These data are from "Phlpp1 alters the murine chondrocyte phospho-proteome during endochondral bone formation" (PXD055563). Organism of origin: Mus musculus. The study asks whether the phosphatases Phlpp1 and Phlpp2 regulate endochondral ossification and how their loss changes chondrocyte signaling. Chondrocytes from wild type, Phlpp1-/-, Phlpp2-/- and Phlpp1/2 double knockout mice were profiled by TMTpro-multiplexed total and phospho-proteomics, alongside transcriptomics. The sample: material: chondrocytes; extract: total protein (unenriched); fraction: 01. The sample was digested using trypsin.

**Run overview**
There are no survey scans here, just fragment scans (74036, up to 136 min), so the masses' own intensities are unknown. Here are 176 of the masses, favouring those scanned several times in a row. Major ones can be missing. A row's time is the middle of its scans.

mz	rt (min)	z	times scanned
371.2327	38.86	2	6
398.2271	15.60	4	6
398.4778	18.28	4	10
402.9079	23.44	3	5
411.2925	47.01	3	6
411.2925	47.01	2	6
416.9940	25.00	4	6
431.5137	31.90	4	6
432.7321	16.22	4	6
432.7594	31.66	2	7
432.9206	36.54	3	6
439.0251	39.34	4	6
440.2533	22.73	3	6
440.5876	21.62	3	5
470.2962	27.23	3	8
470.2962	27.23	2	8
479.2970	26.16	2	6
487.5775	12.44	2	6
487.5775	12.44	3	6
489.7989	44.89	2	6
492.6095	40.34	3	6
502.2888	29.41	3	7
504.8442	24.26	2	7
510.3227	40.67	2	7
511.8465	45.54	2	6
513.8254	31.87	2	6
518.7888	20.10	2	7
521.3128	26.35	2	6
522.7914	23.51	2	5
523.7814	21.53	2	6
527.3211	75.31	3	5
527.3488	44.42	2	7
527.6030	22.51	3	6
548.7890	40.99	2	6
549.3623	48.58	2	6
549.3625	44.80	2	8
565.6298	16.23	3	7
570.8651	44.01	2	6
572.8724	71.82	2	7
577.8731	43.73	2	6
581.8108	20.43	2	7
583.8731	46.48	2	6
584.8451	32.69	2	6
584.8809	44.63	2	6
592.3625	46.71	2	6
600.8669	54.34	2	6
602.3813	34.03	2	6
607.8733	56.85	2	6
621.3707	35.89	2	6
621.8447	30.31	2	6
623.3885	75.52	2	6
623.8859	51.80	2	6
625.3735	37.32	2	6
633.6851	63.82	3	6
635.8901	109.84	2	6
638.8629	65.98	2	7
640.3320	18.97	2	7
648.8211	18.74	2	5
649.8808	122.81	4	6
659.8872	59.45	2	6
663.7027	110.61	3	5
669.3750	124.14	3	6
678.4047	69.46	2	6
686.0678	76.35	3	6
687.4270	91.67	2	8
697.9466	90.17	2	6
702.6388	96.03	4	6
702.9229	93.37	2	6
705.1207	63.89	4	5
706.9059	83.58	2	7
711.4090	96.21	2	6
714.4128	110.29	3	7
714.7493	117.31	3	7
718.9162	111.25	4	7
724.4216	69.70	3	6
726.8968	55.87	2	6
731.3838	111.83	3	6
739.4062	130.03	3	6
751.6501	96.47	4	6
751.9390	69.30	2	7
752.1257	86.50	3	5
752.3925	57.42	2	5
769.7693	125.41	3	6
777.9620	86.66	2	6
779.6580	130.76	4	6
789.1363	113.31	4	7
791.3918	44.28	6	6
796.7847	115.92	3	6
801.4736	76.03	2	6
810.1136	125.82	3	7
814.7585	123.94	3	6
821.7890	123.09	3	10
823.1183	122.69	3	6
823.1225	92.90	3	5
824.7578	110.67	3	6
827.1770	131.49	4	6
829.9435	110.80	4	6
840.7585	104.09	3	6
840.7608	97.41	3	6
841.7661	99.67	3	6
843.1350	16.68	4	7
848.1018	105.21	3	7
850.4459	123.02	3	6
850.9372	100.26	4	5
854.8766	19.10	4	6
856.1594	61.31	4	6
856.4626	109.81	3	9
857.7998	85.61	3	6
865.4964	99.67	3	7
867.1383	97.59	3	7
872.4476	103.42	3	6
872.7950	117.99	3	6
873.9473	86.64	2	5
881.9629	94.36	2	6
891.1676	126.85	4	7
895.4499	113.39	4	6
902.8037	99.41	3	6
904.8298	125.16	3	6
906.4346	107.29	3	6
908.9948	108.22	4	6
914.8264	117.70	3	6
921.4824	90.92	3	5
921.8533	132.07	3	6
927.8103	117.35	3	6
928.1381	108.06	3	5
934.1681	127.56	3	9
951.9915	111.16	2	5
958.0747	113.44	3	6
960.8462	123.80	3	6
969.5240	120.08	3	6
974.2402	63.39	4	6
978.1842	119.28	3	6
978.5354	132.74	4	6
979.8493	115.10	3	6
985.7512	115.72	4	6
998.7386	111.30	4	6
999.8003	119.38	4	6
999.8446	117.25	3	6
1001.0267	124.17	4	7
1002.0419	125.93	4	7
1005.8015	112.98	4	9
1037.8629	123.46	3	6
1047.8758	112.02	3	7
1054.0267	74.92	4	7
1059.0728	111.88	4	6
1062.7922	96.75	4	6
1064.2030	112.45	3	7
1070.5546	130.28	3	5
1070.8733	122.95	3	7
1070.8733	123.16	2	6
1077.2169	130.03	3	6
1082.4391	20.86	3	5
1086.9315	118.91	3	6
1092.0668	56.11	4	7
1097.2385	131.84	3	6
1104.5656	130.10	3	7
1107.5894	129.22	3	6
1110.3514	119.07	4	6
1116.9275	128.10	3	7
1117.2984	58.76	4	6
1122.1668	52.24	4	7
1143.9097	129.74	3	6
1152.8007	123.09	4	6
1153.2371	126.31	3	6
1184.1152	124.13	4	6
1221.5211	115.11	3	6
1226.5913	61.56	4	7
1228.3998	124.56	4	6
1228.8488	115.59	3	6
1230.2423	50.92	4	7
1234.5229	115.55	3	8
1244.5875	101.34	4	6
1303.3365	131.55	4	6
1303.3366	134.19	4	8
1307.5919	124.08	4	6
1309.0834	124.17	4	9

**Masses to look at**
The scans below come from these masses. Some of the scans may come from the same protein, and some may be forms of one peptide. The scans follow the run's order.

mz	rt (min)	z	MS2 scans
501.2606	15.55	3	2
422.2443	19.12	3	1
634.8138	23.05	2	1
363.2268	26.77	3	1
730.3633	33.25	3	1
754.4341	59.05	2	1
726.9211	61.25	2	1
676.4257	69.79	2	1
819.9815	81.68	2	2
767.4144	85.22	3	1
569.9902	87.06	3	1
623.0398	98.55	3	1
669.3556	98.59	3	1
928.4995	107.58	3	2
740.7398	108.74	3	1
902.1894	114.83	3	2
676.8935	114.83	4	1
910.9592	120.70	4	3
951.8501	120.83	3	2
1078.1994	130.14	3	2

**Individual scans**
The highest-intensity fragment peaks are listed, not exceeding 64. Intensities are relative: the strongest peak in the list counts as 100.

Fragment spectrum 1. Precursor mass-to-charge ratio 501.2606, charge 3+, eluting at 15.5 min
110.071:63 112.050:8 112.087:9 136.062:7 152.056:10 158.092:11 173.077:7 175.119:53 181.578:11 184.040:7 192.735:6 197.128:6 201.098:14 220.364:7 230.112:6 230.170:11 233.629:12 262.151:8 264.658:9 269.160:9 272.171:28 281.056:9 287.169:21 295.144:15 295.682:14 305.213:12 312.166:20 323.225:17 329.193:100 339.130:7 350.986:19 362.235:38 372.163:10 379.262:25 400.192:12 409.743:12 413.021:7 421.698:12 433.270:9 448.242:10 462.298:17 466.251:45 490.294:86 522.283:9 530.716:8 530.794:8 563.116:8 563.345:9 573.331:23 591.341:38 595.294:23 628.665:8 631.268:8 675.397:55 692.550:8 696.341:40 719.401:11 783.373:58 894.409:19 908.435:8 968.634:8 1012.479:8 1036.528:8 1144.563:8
Candidate sequences: {"(+304.21)-GQTQSTEHPGR": 0.99}
Protein: Protein DOP1B (Dop1b, Q3UHQ6)
Fragment assignments:
ion	m/z
y1	175.119
y3	329.193
y4	466.251
y4²⁺	233.629
y5	595.294
y6	696.341
y7	783.373
y9	1012.479
b1	362.235
b2	490.294
b3	591.341
b4	719.401
b7	1036.528
y1-NH3	158.092
y3-NH3	312.166
y4-H2O	448.242
y8-NH3	894.409
b3-H2O	573.331
a2	462.298
a3	563.345
int. QT	230.112
H immonium	110.071
R-NH3 immonium	112.087
whole tag	305.213

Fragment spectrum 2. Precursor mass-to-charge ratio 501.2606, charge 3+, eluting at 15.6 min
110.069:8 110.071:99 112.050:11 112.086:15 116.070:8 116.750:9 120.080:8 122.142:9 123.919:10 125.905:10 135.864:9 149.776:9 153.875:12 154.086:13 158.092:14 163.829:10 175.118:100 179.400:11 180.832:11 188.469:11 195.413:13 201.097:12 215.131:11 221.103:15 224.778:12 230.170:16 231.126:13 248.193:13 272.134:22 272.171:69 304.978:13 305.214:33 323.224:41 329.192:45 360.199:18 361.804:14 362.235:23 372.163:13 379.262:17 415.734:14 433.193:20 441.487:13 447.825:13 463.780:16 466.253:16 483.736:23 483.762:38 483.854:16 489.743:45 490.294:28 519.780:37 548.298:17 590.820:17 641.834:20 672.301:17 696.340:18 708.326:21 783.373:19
The same precursor as scan 1 and at about the same time. Shared peaks include scan 1's b1, b2, y1, y3, y4, y6 and y7.
Candidate sequences: {"(+304.21)-GQTQSTEHPGR": 0.99}
Protein: Protein DOP1B (Dop1b, Q3UHQ6)
Fragment assignments:
ion	m/z
y1	175.118
y3	329.192
y4	466.253
y6	696.340
y7	783.373
b1	362.235
b2	490.294
y1-NH3	158.092
H immonium	110.071
R-NH3 immonium	112.086
whole tag	305.214

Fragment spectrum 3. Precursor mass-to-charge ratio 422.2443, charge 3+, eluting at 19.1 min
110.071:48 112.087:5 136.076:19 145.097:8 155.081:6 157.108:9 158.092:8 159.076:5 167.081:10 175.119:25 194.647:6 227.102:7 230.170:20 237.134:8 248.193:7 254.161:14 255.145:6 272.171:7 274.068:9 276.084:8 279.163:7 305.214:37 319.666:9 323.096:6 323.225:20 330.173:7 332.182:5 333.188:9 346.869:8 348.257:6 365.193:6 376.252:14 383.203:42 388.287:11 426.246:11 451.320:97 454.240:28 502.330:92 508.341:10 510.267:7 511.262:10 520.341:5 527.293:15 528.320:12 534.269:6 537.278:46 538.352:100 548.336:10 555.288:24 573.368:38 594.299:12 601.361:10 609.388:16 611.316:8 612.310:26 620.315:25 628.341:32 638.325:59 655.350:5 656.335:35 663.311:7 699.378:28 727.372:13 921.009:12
Candidate sequences: {"RPEATTASK(+304.21)": 0.99}
Protein: Alpha-taxilin (Txlna, Q6PAM1)
Fragment assignments:
ion	m/z
y1	451.320
y2	538.352
y3	609.388
b2	254.161
b3	383.203
b4	454.240
b5	555.288
b6	656.335
b7	727.372
y2-H2O	520.341
b2-NH3	237.134
b3-H2O	365.193
b5-H2O	537.278
b6-H2O	638.325
b6-H2O²⁺	319.666
a4	426.246
a5	527.293
a6	628.341
a7	699.378
int. AS	159.076
int. PE	227.102
R-NH3 immonium	112.087
whole tag	305.214

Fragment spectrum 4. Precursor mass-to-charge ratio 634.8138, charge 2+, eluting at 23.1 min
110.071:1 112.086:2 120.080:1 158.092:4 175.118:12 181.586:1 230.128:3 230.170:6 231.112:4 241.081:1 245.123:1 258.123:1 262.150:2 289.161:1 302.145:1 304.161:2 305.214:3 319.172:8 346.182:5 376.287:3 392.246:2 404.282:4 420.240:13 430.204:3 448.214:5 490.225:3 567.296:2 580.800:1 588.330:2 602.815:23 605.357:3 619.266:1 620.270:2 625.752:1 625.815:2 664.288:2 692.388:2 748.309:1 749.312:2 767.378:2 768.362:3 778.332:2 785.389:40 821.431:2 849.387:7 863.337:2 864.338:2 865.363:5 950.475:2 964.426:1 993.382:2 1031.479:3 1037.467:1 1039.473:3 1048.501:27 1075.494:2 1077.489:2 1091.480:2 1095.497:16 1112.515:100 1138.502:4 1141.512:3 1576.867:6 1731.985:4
Candidate sequences: {"(+304.21)-DPASGTM(+15.99)NR": 0.45}
Protein: Selenocysteine insertion sequence-binding protein 2-like (Secisbp2l, Q6A098), if the peptide is right
Fragment assignments:
ion	m/z
y1	175.118
y2	289.161
y8	849.387
b1	420.240
b3	588.330
y1-NH3	158.092
y8-CH4SO	785.389
b8-NH3	1077.489
a1	392.246
p-CH4SO²⁺	602.815
R-NH3 immonium	112.086
whole tag	305.214

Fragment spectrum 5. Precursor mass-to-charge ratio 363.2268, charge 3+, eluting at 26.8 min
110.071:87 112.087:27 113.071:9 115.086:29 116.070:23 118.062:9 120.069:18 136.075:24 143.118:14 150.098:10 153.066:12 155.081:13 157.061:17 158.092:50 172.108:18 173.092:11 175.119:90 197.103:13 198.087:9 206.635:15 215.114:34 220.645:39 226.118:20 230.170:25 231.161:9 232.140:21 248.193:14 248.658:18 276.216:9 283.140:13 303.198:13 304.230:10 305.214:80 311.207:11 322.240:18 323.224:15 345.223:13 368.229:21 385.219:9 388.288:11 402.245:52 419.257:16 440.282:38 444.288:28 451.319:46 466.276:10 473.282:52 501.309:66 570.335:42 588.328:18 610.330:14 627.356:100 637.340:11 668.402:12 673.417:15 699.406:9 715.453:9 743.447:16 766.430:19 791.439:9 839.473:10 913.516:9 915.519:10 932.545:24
Candidate sequences: {"(+304.21)-RGPAGIGR": 0.99}
Protein: Mitochondrial inner membrane m-AAA protease component AFG3L2 (Afg3l2, Q8JZQ2)
Fragment assignments:
ion	m/z
y1	175.119
y2	232.140
y3	345.223
y4	402.245
y5	473.282
y6	570.335
y7	627.356
b1²⁺	231.161
b5	743.447
y1-NH3	158.092
y2-NH3	215.114
y4-NH3	385.219
y7-NH3	610.330
b2-NH3	501.309
a5	715.453
int. GPA	226.118
int. GPAG	283.140
R-NH3 immonium	112.087
whole tag	305.214

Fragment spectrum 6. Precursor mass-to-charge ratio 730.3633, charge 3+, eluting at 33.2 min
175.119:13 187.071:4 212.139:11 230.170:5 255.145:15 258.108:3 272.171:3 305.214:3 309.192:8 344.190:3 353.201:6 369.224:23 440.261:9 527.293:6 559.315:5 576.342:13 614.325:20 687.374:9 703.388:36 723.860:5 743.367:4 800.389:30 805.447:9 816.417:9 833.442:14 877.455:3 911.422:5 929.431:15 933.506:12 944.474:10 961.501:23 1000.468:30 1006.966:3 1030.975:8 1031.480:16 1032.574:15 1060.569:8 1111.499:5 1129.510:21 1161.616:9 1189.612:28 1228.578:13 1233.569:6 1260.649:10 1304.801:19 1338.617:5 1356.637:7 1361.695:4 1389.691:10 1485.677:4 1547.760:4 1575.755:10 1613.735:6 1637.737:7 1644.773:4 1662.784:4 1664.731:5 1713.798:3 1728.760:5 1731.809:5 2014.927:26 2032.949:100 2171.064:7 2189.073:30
Candidate sequences: {"(+304.21)-RDQEQVEAEGESSAPPR": 0.99}
Protein: DET1- and DDB1-associated protein 1 (Dda1, Q9D9Z5)
Fragment assignments:
ion	m/z
y1	175.119
y2	272.171
y3	369.224
y4	440.261
y5	527.293
y6	614.325
y7	743.367
y8	800.389
y9	929.431
y10	1000.468
y11	1129.510
y12	1228.578
y13	1356.637
y14	1485.677
y15	1613.735
y16	1728.760
b2	576.342
b4	833.442
b5	961.501
b6	1060.569
b7	1189.612
b8	1260.649
b9	1389.691
b10²⁺	723.860
b11	1575.755
b12	1662.784
y2-NH3	255.145
y9-H2O	911.422
y11-H2O	1111.499
y13-H2O	1338.617
b2-NH3	559.315
b3-NH3	687.374
b3-NH3²⁺	344.190
b4-NH3	816.417
b5-NH3	944.474
b12-H2O	1644.773
b13-H2O	1731.809
a4	805.447
a5	933.506
a6	1032.574
a7	1161.616
a9	1361.695
a11	1547.760
p	2189.073
int. EG	187.071
int. QE	258.108
whole tag	305.214

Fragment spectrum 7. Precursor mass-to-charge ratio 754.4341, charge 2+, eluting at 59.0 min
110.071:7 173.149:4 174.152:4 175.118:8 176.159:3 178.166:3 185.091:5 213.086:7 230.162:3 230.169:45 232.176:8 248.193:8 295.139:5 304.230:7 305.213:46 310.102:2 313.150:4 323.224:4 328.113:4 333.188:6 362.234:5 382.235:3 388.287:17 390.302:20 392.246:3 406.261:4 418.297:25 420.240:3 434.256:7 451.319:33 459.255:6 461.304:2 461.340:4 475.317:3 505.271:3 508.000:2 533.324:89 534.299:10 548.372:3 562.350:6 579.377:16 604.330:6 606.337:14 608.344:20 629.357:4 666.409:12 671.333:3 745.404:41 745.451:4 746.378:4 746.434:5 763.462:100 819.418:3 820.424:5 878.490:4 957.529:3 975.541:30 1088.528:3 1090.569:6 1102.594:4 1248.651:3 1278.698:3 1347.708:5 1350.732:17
Candidate sequences: {"(+304.21)-LDPDPSQK(+304.21)": 0.99}
Protein: Treacle protein (Tcof1, O08784)
Fragment assignments:
ion	m/z
y1	451.319
y2	579.377
y3	666.409
y4	763.462
y4²⁺	382.235
y5	878.490
y6	975.541
y7	1090.569
b1	418.297
b2	533.324
b4	745.404
y2-NH3	562.350
y4-H2O	745.451
y4-NH3	746.434
y6-H2O	957.529
a1	390.302
int. PS	185.091
int. DP	213.086
int. PSQ-H2O	295.139
int. PSQ	313.150
int. DPD	328.113
whole tag	305.213

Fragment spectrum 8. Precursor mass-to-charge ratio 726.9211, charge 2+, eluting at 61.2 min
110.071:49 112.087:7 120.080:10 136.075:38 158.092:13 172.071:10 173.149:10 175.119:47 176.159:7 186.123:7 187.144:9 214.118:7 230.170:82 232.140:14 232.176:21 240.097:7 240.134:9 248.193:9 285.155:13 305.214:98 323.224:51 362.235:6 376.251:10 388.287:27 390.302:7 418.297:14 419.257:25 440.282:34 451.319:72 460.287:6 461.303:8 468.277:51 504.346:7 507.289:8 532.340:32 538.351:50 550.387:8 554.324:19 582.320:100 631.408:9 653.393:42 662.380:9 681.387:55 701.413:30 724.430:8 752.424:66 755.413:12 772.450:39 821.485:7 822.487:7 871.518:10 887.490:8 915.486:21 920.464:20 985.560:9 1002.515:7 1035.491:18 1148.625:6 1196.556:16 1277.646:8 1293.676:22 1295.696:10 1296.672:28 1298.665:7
Candidate sequences: {"(+304.21)-YNVAYSK(+304.21)": 0.99}
Protein: Poly(ADP-ribose) glycohydrolase (Parg, O88622)
Fragment assignments:
ion	m/z
y1	451.319
y2	538.351
y3	701.413
y4	772.450
y5	871.518
y6	985.560
b1	468.277
b2	582.320
b3	681.387
b4	752.424
b5	915.486
b6	1002.515
a1	440.282
a2	554.324
a3	653.393
a4	724.430
a5	887.490
int. NV-CO	186.123
int. NV	214.118
int. NVA	285.155
Y immonium	136.075
whole tag	305.214

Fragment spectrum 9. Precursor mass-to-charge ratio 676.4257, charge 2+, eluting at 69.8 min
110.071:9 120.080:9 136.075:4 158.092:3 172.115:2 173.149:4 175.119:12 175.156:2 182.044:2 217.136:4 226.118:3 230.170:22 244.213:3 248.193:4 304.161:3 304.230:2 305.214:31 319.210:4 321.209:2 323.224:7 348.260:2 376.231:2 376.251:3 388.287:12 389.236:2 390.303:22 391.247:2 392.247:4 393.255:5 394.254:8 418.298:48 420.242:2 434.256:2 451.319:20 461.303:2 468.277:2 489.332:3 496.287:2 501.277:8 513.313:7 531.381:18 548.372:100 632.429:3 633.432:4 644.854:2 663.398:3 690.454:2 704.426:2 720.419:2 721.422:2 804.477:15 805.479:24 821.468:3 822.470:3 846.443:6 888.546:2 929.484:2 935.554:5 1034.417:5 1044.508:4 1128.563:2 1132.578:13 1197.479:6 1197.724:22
Candidate sequences: {"(+304.21)-LIASDPK(+304.21)": 0.90}
Protein: Integrin alpha-E (Itgae, Q60677)
Fragment assignments:
ion	m/z
y1	451.319
y2	548.372
y3	663.398
y5	821.468
b1	418.298
b2	531.381
b5	804.477
a1	390.303
whole tag	305.214

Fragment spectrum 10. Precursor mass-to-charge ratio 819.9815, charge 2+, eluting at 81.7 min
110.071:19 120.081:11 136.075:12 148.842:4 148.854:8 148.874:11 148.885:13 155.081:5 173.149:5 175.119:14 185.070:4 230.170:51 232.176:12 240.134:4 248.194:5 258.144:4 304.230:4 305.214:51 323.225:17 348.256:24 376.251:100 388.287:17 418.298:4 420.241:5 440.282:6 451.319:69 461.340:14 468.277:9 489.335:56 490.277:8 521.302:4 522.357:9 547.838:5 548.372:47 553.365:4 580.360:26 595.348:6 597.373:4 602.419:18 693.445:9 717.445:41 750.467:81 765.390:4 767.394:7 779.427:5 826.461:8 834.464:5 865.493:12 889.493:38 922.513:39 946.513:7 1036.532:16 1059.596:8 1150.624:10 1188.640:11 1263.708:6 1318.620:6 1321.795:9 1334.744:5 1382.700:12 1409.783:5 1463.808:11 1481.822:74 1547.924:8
Candidate sequences: {"(+304.21)-AILDGN(+0.98)GLEK(+304.21)": 0.99}
Protein: Prostaglandin reductase 2 (Ptgr2, Q8VDQ1)
Fragment assignments:
ion	m/z
y1	451.319
y2	580.360
y3	693.445
y4	750.467
y5	865.493
y6	922.513
y8	1150.624
y9	1263.708
b1	376.251
b2	489.335
b3	602.419
b4	717.445
b6	889.493
b7	946.513
b8	1059.596
b9	1188.640
a1	348.256
a2	461.340
whole tag	305.214

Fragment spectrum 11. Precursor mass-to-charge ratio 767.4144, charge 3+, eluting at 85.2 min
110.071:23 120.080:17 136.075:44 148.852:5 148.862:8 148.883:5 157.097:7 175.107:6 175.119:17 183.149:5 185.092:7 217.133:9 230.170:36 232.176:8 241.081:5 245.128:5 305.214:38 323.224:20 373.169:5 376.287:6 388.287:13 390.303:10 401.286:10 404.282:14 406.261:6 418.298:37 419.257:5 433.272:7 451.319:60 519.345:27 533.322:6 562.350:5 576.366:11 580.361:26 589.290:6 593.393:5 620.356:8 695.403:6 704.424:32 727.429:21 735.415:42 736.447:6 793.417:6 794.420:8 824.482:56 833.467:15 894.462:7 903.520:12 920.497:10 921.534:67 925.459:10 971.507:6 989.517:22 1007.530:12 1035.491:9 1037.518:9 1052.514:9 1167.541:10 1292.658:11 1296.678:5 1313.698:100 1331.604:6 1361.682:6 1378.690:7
Candidate sequences: {"(+304.21)-LTGQESSLGDSPPFEK(+304.21)": 0.99}
Protein: Poly(ADP-ribose) glycohydrolase (Parg, O88622)
Fragment assignments:
ion	m/z
y1	451.319
y2	580.361
y3	727.429
y4	824.482
y5	921.534
b1	418.298
b2	519.345
b3	576.366
b4	704.424
b5	833.467
b6	920.497
b7	1007.530
b10	1292.658
y2-H2O	562.350
y5-H2O	903.520
b7-H2O	989.517
b11-H2O	1361.682
a1	390.303
int. SP-CO	157.097
int. SP	185.092
int. PF-CO	217.133
int. PF	245.128
int. SLGD	373.169
F immonium	120.080
whole tag	305.214

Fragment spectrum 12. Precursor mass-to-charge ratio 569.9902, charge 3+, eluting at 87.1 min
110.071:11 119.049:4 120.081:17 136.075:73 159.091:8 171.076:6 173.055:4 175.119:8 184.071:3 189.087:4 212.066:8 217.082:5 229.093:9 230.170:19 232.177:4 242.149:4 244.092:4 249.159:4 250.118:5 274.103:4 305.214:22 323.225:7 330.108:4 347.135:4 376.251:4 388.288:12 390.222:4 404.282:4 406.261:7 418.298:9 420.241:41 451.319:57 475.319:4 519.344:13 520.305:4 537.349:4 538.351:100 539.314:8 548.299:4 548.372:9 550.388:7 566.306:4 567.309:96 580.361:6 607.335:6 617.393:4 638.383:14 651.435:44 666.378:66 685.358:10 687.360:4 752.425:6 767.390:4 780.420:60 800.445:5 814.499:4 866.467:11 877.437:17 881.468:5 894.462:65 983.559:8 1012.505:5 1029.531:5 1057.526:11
Candidate sequences: {"(+304.21)-DFVNNYLSK(+304.21)": 0.99}
Protein: Mitochondrial inner membrane m-AAA protease component AFG3L2 (Afg3l2, Q8JZQ2)
Fragment assignments:
ion	m/z
y1	451.319
y2	538.351
y3	651.435
y4	814.499
b1	420.241
b2	567.309
b3	666.378
b4	780.420
b5	894.462
b6	1057.526
b5-NH3	877.437
a2	539.314
a3	638.383
a4	752.425
a5	866.467
a6	1029.531
int. NN	229.093
F immonium	120.081
Y immonium	136.075
whole tag	305.214

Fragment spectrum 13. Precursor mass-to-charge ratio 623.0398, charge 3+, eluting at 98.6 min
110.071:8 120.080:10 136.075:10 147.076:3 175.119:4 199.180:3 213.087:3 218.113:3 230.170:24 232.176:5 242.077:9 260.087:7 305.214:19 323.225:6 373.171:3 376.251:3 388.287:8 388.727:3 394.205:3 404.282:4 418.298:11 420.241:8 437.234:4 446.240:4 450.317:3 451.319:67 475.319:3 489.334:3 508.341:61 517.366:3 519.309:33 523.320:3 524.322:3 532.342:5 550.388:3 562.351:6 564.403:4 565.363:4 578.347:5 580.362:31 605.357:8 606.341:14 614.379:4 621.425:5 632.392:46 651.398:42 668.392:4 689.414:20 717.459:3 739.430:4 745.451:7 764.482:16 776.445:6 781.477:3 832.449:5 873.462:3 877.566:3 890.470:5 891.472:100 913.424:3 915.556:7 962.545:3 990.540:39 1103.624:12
Candidate sequences: {"(+304.21)-DVIGSDVLLAEK(+304.21)": 0.99}
Protein: TBC1 domain family member 25 (Tbc1d25, A1A5B6)
Fragment assignments:
ion	m/z
y1	451.319
y2	580.362
y3	651.398
y4	764.482
y5	877.566
b1	420.241
b2	519.309
b3	632.392
b4	689.414
b5	776.445
b6	891.472
b7	990.540
b8	1103.624
y2-H2O	562.351
b3-H2O	614.379
b6-H2O	873.462
a7	962.545
int. GSD-H2O	242.077
int. GSD	260.087
int. IGSD	373.171
whole tag	305.214

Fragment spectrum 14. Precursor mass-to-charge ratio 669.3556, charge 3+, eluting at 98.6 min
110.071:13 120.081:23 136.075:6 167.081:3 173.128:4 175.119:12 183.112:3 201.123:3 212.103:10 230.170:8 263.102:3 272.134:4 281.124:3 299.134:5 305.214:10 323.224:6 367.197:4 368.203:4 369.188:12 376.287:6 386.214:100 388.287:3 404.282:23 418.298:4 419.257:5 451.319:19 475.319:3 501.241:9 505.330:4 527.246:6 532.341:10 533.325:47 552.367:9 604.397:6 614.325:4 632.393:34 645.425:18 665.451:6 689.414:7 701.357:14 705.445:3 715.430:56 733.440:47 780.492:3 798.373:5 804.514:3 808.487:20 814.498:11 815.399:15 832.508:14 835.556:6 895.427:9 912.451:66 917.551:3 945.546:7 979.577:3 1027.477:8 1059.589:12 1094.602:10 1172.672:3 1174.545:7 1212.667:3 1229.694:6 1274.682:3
Candidate sequences: {"(+304.21)-VEVTVFDPNSLDPNR": 0.99}
Protein: Endoplasmic reticulum-Golgi intermediate compartment protein 3 (Ergic3, Q9CQE7)
Fragment assignments:
ion	m/z
y1	175.119
y3	386.214
y4	501.241
y5	614.325
y6	701.357
y7	815.399
y8	912.451
y9	1027.477
y10	1174.545
b1	404.282
b2	533.325
b3	632.393
b4	733.440
b5	832.508
b6	979.577
b7	1094.602
y2-NH3	272.134
y3-H2O	368.203
y3-NH3	369.188
y7-NH3	798.373
y8-NH3	895.427
b4-H2O	715.430
b5-H2O	814.498
a1	376.287
a2	505.330
a3	604.397
a4	705.445
a5	804.514
int. VT-CO	173.128
int. VT-H2O	183.112
int. VT	201.123
int. PN	212.103
int. FD	263.102
int. PNS-H2O	281.124
int. PNS	299.134
int. PNSLD	527.246
F immonium	120.081
whole tag	305.214

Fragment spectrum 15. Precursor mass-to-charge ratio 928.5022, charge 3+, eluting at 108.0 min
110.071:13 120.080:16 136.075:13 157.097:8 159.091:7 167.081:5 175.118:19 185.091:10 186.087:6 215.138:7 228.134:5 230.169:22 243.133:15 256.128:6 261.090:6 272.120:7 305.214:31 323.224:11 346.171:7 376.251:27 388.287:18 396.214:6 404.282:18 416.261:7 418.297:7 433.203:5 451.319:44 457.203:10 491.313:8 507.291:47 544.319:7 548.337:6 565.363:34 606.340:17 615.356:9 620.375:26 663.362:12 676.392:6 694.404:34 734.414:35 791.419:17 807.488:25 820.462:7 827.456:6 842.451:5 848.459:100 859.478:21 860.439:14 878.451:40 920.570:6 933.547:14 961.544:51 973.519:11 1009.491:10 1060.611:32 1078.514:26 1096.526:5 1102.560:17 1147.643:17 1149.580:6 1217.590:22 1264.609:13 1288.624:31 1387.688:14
Candidate sequences: {"(+304.21)-AMLNNLVSPSSGQMELLENK(+304.21)": 0.99}
Protein: Protein HTATIP2 (Htatip2, Q9Z2G9)
Fragment assignments:
ion	m/z
y1	451.319
y2	565.363
y3	694.404
y4	807.488
y5	920.570
b1	376.251
b2	507.291
b3	620.375
b4	734.414
b5	848.459
b6	961.544
b7	1060.611
b8	1147.643
y2-NH3	548.337
y3-H2O	676.392
a5	820.462
a6	933.547
int. SP-CO	157.097
int. SP-H2O	167.081
int. SP	185.091
int. GQ	186.087
int. EL-CO	215.138
int. LN	228.134
int. EL	243.133
int. ME	261.090
int. PSSGQ	457.203
whole tag	305.214

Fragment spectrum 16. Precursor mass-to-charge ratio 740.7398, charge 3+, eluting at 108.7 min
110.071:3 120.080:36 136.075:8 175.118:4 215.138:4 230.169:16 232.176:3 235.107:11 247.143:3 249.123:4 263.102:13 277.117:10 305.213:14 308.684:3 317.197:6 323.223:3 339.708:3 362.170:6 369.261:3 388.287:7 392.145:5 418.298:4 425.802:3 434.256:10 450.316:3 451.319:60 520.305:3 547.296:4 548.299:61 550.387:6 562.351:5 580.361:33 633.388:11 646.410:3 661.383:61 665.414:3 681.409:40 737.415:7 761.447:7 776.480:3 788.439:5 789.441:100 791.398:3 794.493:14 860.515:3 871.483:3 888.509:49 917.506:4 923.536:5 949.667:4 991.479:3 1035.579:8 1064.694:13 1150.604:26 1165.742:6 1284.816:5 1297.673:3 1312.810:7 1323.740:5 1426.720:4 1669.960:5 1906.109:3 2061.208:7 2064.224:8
Candidate sequences: {"(+304.21)-ENIQVFDFELTEK(+304.21)": 0.99}
Protein: 1,5-anhydro-D-fructose reductase (Akr1e2, Q9DCT1)
Fragment assignments:
ion	m/z
y1	451.319
y2	580.361
y3	681.409
y4	794.493
y5	923.536
b1	434.256
b2	548.299
b3	661.383
b4	789.441
b5	888.509
b6	1035.579
b7	1150.604
b8	1297.673
b9	1426.720
y2-H2O	562.351
y4-H2O	776.480
b5-NH3	871.483
a2	520.305
a3	633.388
a4	761.447
a5	860.515
int. LT	215.138
int. FD-CO	235.107
int. VF	247.143
int. FE-CO	249.123
int. FD	263.102
int. FE	277.117
int. VFD	362.170
int. DFE	392.145
F immonium	120.080
whole tag	305.213

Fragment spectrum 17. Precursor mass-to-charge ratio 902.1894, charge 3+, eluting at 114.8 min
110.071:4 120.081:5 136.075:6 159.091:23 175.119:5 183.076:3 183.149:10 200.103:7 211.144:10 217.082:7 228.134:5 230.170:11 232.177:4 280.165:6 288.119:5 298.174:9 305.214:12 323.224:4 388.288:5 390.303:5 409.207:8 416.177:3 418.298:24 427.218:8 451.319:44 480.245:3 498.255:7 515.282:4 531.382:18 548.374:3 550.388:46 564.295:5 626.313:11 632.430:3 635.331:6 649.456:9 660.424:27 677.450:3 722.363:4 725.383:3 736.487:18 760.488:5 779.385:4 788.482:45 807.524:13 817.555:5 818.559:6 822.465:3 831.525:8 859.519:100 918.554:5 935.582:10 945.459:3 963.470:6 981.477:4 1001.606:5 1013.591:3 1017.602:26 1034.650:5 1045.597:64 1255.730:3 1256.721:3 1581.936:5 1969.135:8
Candidate sequences: {"(+304.21)-LLEQAWPLSEAQVQASVVK(+304.21)": 0.99}
Protein: Treacle protein (Tcof1, O08784)
Fragment assignments:
ion	m/z
y1	451.319
y2	550.388
y3	649.456
y4	736.487
y5	807.524
y6	935.582
y7	1034.650
b1	418.298
b2	531.382
b3	660.424
b4	788.482
b5	859.519
b6	1045.597
b8	1255.730
y6-NH3	918.554
a1	390.303
a3	632.430
a4	760.488
a5	831.525
a6	1017.602
int. PL-CO	183.149
int. QA	200.103
int. PL	211.144
int. SE	217.082
int. QV	228.134
int. PLS-H2O	280.165
int. SEA	288.119
int. PLS	298.174
int. SEAQ	416.177
int. PLSE	427.218
int. PLSEA	498.255
int. PLSEAQ	626.313
W immonium	159.091
whole tag	305.214

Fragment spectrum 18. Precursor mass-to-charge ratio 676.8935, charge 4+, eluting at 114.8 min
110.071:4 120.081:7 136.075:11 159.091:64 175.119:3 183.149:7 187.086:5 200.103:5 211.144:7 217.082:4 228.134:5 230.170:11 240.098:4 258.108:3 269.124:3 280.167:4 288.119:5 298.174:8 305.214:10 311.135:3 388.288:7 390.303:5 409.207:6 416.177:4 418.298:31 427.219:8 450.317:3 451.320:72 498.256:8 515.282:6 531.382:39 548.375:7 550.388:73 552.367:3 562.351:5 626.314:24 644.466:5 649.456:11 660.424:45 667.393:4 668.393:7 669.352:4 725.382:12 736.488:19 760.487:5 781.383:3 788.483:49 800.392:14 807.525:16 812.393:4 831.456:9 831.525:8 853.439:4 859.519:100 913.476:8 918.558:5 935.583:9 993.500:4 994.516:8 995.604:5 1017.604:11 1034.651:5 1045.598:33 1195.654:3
The same neutral mass as scan 17, in a different charge state and at about the same time. Shared peaks include that scan's b6, y1, y2, y3, y4, y5, y6 and y7.
Candidate sequences: {"(+304.21)-LLEQAWPLSEAQVQASVVK(+304.21)": 0.99}
Protein: Treacle protein (Tcof1, O08784)
Fragment assignments:
ion	m/z
y1	451.320
y2	550.388
y3	649.456
y4	736.488
y5	807.525
y6	935.583
y7	1034.651
b1	418.298
b2	531.382
b3	660.424
b4	788.483
b5	859.519
b6	1045.598
y6-NH3	918.558
a1	390.303
a4	760.487
a5	831.525
a6	1017.604
int. PL-CO	183.149
int. QA	200.103
int. PL	211.144
int. SE	217.082
int. QV	228.134
int. EQ-H2O	240.098
int. EQ	258.108
int. PLS-H2O	280.167
int. SEA	288.119
int. PLS	298.174
int. SEAQ	416.177
int. PLSE	427.219
int. PLSEA	498.256
int. PLSEAQ	626.314
W immonium	159.091
whole tag	305.214

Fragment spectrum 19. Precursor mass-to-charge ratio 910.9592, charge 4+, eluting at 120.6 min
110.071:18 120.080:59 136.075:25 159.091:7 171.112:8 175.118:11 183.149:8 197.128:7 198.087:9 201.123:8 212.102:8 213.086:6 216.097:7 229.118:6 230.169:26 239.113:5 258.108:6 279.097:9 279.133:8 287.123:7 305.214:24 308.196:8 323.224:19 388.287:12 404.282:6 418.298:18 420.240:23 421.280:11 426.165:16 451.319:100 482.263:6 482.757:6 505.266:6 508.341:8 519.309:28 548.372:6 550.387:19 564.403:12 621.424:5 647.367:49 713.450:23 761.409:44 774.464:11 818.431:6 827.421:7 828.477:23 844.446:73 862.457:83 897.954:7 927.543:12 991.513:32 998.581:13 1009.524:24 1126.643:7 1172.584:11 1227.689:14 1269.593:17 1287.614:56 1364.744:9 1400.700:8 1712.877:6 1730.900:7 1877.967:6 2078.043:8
Candidate sequences: {"(+304.21)-DVQNTFYDIVAEFGPM(+15.99)EHTQAVDYVK(+304.21)": 0.99}
Protein: NADPH--cytochrome P450 reductase (Por, P37040)
Fragment assignments:
ion	m/z
y1	451.319
y2	550.387
y3	713.450
y4	828.477
y5	927.543
y6	998.581
y7	1126.643
y8	1227.689
y9	1364.744
y13²⁺	897.954
b1	420.240
b2	519.309
b3	647.367
b4	761.409
b5	862.457
b6	1009.524
b7	1172.584
b8	1287.614
b9	1400.700
y13-CH4SO	1730.900
y14-CH4SO	1877.967
y16-CH4SO	2078.043
b5-H2O	844.446
b6-H2O	991.513
b8-H2O	1269.593
int. VA	171.112
int. NT-H2O	198.087
int. DI-CO	201.123
int. NT	216.097
int. DI	229.118
int. HT	239.113
int. YD	279.097
int. FYD	426.165
H immonium	110.071
F immonium	120.080
Y immonium	136.075
whole tag	305.214

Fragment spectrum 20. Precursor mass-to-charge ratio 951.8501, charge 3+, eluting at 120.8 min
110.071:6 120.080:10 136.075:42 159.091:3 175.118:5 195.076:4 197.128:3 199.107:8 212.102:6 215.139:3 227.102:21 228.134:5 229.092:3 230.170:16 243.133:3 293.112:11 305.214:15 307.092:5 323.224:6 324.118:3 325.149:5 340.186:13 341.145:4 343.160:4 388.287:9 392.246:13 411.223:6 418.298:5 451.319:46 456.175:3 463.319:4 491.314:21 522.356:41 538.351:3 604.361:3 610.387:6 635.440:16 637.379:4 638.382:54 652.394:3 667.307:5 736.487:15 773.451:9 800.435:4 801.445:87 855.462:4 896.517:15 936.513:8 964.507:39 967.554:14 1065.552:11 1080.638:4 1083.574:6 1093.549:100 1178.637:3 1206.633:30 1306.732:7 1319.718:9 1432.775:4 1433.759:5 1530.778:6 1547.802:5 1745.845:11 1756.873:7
Candidate sequences: {"(+304.21)-SVFYYEILNNPELAC(+57.02)TLAK(+304.21)": 0.99}
Protein: 14-3-3 protein theta (Ywhaq, P68254)
Fragment assignments:
ion	m/z
y1	451.319
y2	522.356
y3	635.440
y4	736.487
y5	896.517
y6	967.554
y7	1080.638
y9	1306.732
b1	392.246
b2	491.314
b3	638.382
b4	801.445
b5	964.507
b6	1093.549
b7	1206.633
b8	1319.718
b9	1433.759
b10	1547.802
y14-H2O²⁺	936.513
b10-NH3	1530.778
b12-NH3	1756.873
a2	463.319
a3	610.387
a4	773.451
a6	1065.552
a7	1178.637
int. TL-H2O	197.128
int. PE-CO	199.107
int. NP	212.102
int. TL	215.139
int. PE	227.102
int. LN	228.134
int. NN	229.092
int. EI	243.133
int. YE	293.112
int. PEL	340.186
int. NPE	341.145
int. PELA	411.223
int. YYE	456.175
F immonium	120.080
Y immonium	136.075
whole tag	305.214

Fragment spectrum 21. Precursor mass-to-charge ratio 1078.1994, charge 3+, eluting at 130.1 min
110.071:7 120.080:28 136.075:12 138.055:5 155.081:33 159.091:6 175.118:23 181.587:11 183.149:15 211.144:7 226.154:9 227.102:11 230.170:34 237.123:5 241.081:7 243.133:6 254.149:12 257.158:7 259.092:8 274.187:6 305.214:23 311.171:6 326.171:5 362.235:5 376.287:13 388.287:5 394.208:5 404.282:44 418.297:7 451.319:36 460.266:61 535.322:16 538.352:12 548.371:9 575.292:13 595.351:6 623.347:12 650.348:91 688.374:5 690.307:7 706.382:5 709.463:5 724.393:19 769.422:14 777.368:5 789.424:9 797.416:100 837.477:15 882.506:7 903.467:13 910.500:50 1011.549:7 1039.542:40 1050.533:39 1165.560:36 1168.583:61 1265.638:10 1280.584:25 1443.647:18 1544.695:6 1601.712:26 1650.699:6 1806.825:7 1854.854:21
Candidate sequences: {"(+304.21)-VMDFLEEPIPGVGTYDDFNTIDWVR": 0.99}
Protein: H(+)/Cl(-) exchange transporter 5 (Clcn5, Q9WVD4)
Fragment assignments:
ion	m/z
y1	175.118
y2	274.187
y3	460.266
y4	575.292
y5	688.374
y6	789.424
y7	903.467
y8	1050.533
y9	1165.560
y10	1280.584
y11	1443.647
y12	1544.695
y13	1601.712
y16	1854.854
b1	404.282
b2	535.322
b3	650.348
b4	797.416
b5	910.500
b6	1039.542
b7	1168.583
b8	1265.638
y2-NH3	257.158
a1	376.287
a4	769.422
a5	882.506
a6	1011.549
int. PG	155.081
int. PI-CO	183.149
int. PI	211.144
int. EP	227.102
int. EE-H2O	241.081
int. LE	243.133
int. PGV	254.149
int. EE	259.092
int. PGVG	311.171
F immonium	120.080
Y immonium	136.075
W immonium	159.091
whole tag	305.214

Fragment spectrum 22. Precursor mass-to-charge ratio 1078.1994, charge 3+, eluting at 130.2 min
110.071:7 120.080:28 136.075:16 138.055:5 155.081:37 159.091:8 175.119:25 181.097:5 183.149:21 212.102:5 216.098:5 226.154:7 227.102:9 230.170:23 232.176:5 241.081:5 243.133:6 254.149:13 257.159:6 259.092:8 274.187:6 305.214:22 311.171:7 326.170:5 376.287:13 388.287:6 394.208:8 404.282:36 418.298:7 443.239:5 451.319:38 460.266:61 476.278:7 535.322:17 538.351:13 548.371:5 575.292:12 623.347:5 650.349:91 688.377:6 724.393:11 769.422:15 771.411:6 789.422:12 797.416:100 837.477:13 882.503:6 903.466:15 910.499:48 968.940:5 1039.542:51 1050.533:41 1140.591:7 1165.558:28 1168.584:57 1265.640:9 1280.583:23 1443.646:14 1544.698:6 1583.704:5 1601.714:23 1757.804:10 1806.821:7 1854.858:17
Same precursor as scan 21 and at about the same time. Shared peaks include that scan's y7, y8, y9, y10, y11, y12, y13 and y16.
Candidate sequences: {"(+304.21)-VMDFLEEPIPGVGTYDDFNTIDWVR": 0.99}
Protein: H(+)/Cl(-) exchange transporter 5 (Clcn5, Q9WVD4)
Fragment assignments:
ion	m/z
y1	175.119
y2	274.187
y3	460.266
y4	575.292
y5	688.377
y6	789.422
y7	903.466
y8	1050.533
y9	1165.558
y10	1280.583
y11	1443.646
y12	1544.698
y13	1601.714
y15	1757.804
y16	1854.858
b1	404.282
b2	535.322
b3	650.349
b4	797.416
b5	910.499
b6	1039.542
b7	1168.584
b8	1265.640
y2-NH3	257.159
y3-NH3	443.239
y6-H2O	771.411
y13-H2O	1583.704
a1	376.287
a4	769.422
a5	882.503
a7	1140.591
int. PG	155.081
int. NT	216.098
int. EP	227.102
int. EE-H2O	241.081
int. LE	243.133
int. PGV	254.149
int. EE	259.092
int. PGVG	311.171
F immonium	120.080
Y immonium	136.075
W immonium	159.091
whole tag	305.214

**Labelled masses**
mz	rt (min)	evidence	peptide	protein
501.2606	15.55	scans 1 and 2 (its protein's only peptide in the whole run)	(+304.21)-GQTQSTEHPGR	Dop1b (rests on one peptide)
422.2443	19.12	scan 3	RPEATTASK(+304.21)	Txlna
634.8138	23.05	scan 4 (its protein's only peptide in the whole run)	(+304.21)-DPASGTM(+15.99)NR (only a guess)	Secisbp2l, if the peptide is right (rests on one peptide)
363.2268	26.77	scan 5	(+304.21)-RGPAGIGR	Afg3l2
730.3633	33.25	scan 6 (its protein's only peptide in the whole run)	(+304.21)-RDQEQVEAEGESSAPPR	Dda1 (rests on one peptide)
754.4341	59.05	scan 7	(+304.21)-LDPDPSQK(+304.21)	Tcof1
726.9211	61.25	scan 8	(+304.21)-YNVAYSK(+304.21)	Parg
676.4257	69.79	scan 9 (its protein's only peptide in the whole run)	(+304.21)-LIASDPK(+304.21)	Itgae (rests on one peptide)
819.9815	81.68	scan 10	(+304.21)-AILDGN(+0.98)GLEK(+304.21)	Ptgr2
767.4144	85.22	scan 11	(+304.21)-LTGQESSLGDSPPFEK(+304.21)	Parg
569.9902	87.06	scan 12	(+304.21)-DFVNNYLSK(+304.21)	Afg3l2
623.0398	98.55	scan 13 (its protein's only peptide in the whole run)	(+304.21)-DVIGSDVLLAEK(+304.21)	Tbc1d25 (rests on one peptide)
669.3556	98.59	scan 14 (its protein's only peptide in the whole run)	(+304.21)-VEVTVFDPNSLDPNR	Ergic3 (rests on one peptide)
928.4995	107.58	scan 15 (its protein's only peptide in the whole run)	(+304.21)-AMLNNLVSPSSGQMELLENK(+304.21)	Htatip2 (rests on one peptide)
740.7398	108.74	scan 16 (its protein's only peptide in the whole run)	(+304.21)-ENIQVFDFELTEK(+304.21)	Akr1e2 (rests on one peptide)
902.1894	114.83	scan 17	(+304.21)-LLEQAWPLSEAQVQASVVK(+304.21)	Tcof1
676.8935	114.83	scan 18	(+304.21)-LLEQAWPLSEAQVQASVVK(+304.21)	Tcof1
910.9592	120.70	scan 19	(+304.21)-DVQNTFYDIVAEFGPM(+15.99)EHTQAVDYVK(+304.21)	Por
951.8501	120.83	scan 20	(+304.21)-SVFYYEILNNPELAC(+57.02)TLAK(+304.21)	Ywhaq
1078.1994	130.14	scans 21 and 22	(+304.21)-VMDFLEEPIPGVGTYDDFNTIDWVR	Clcn5

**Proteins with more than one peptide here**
- Scans 5 and 12: 2 peptides of Mitochondrial inner membrane m-AAA protease component AFG3L2 (Afg3l2, Q8JZQ2). These scans cover residues 173-181 and 272-279 of its 802 residues.
- Scans 7, 17 and 18: 2 peptides of Treacle protein (Tcof1, O08784). These scans cover residues 1016-1023 and 1143-1161 of its 1320 residues.
- Scans 8 and 11: 2 peptides of Poly(ADP-ribose) glycohydrolase (Parg, O88622). These scans cover residues 276-291 and 553-559 of its 969 residues.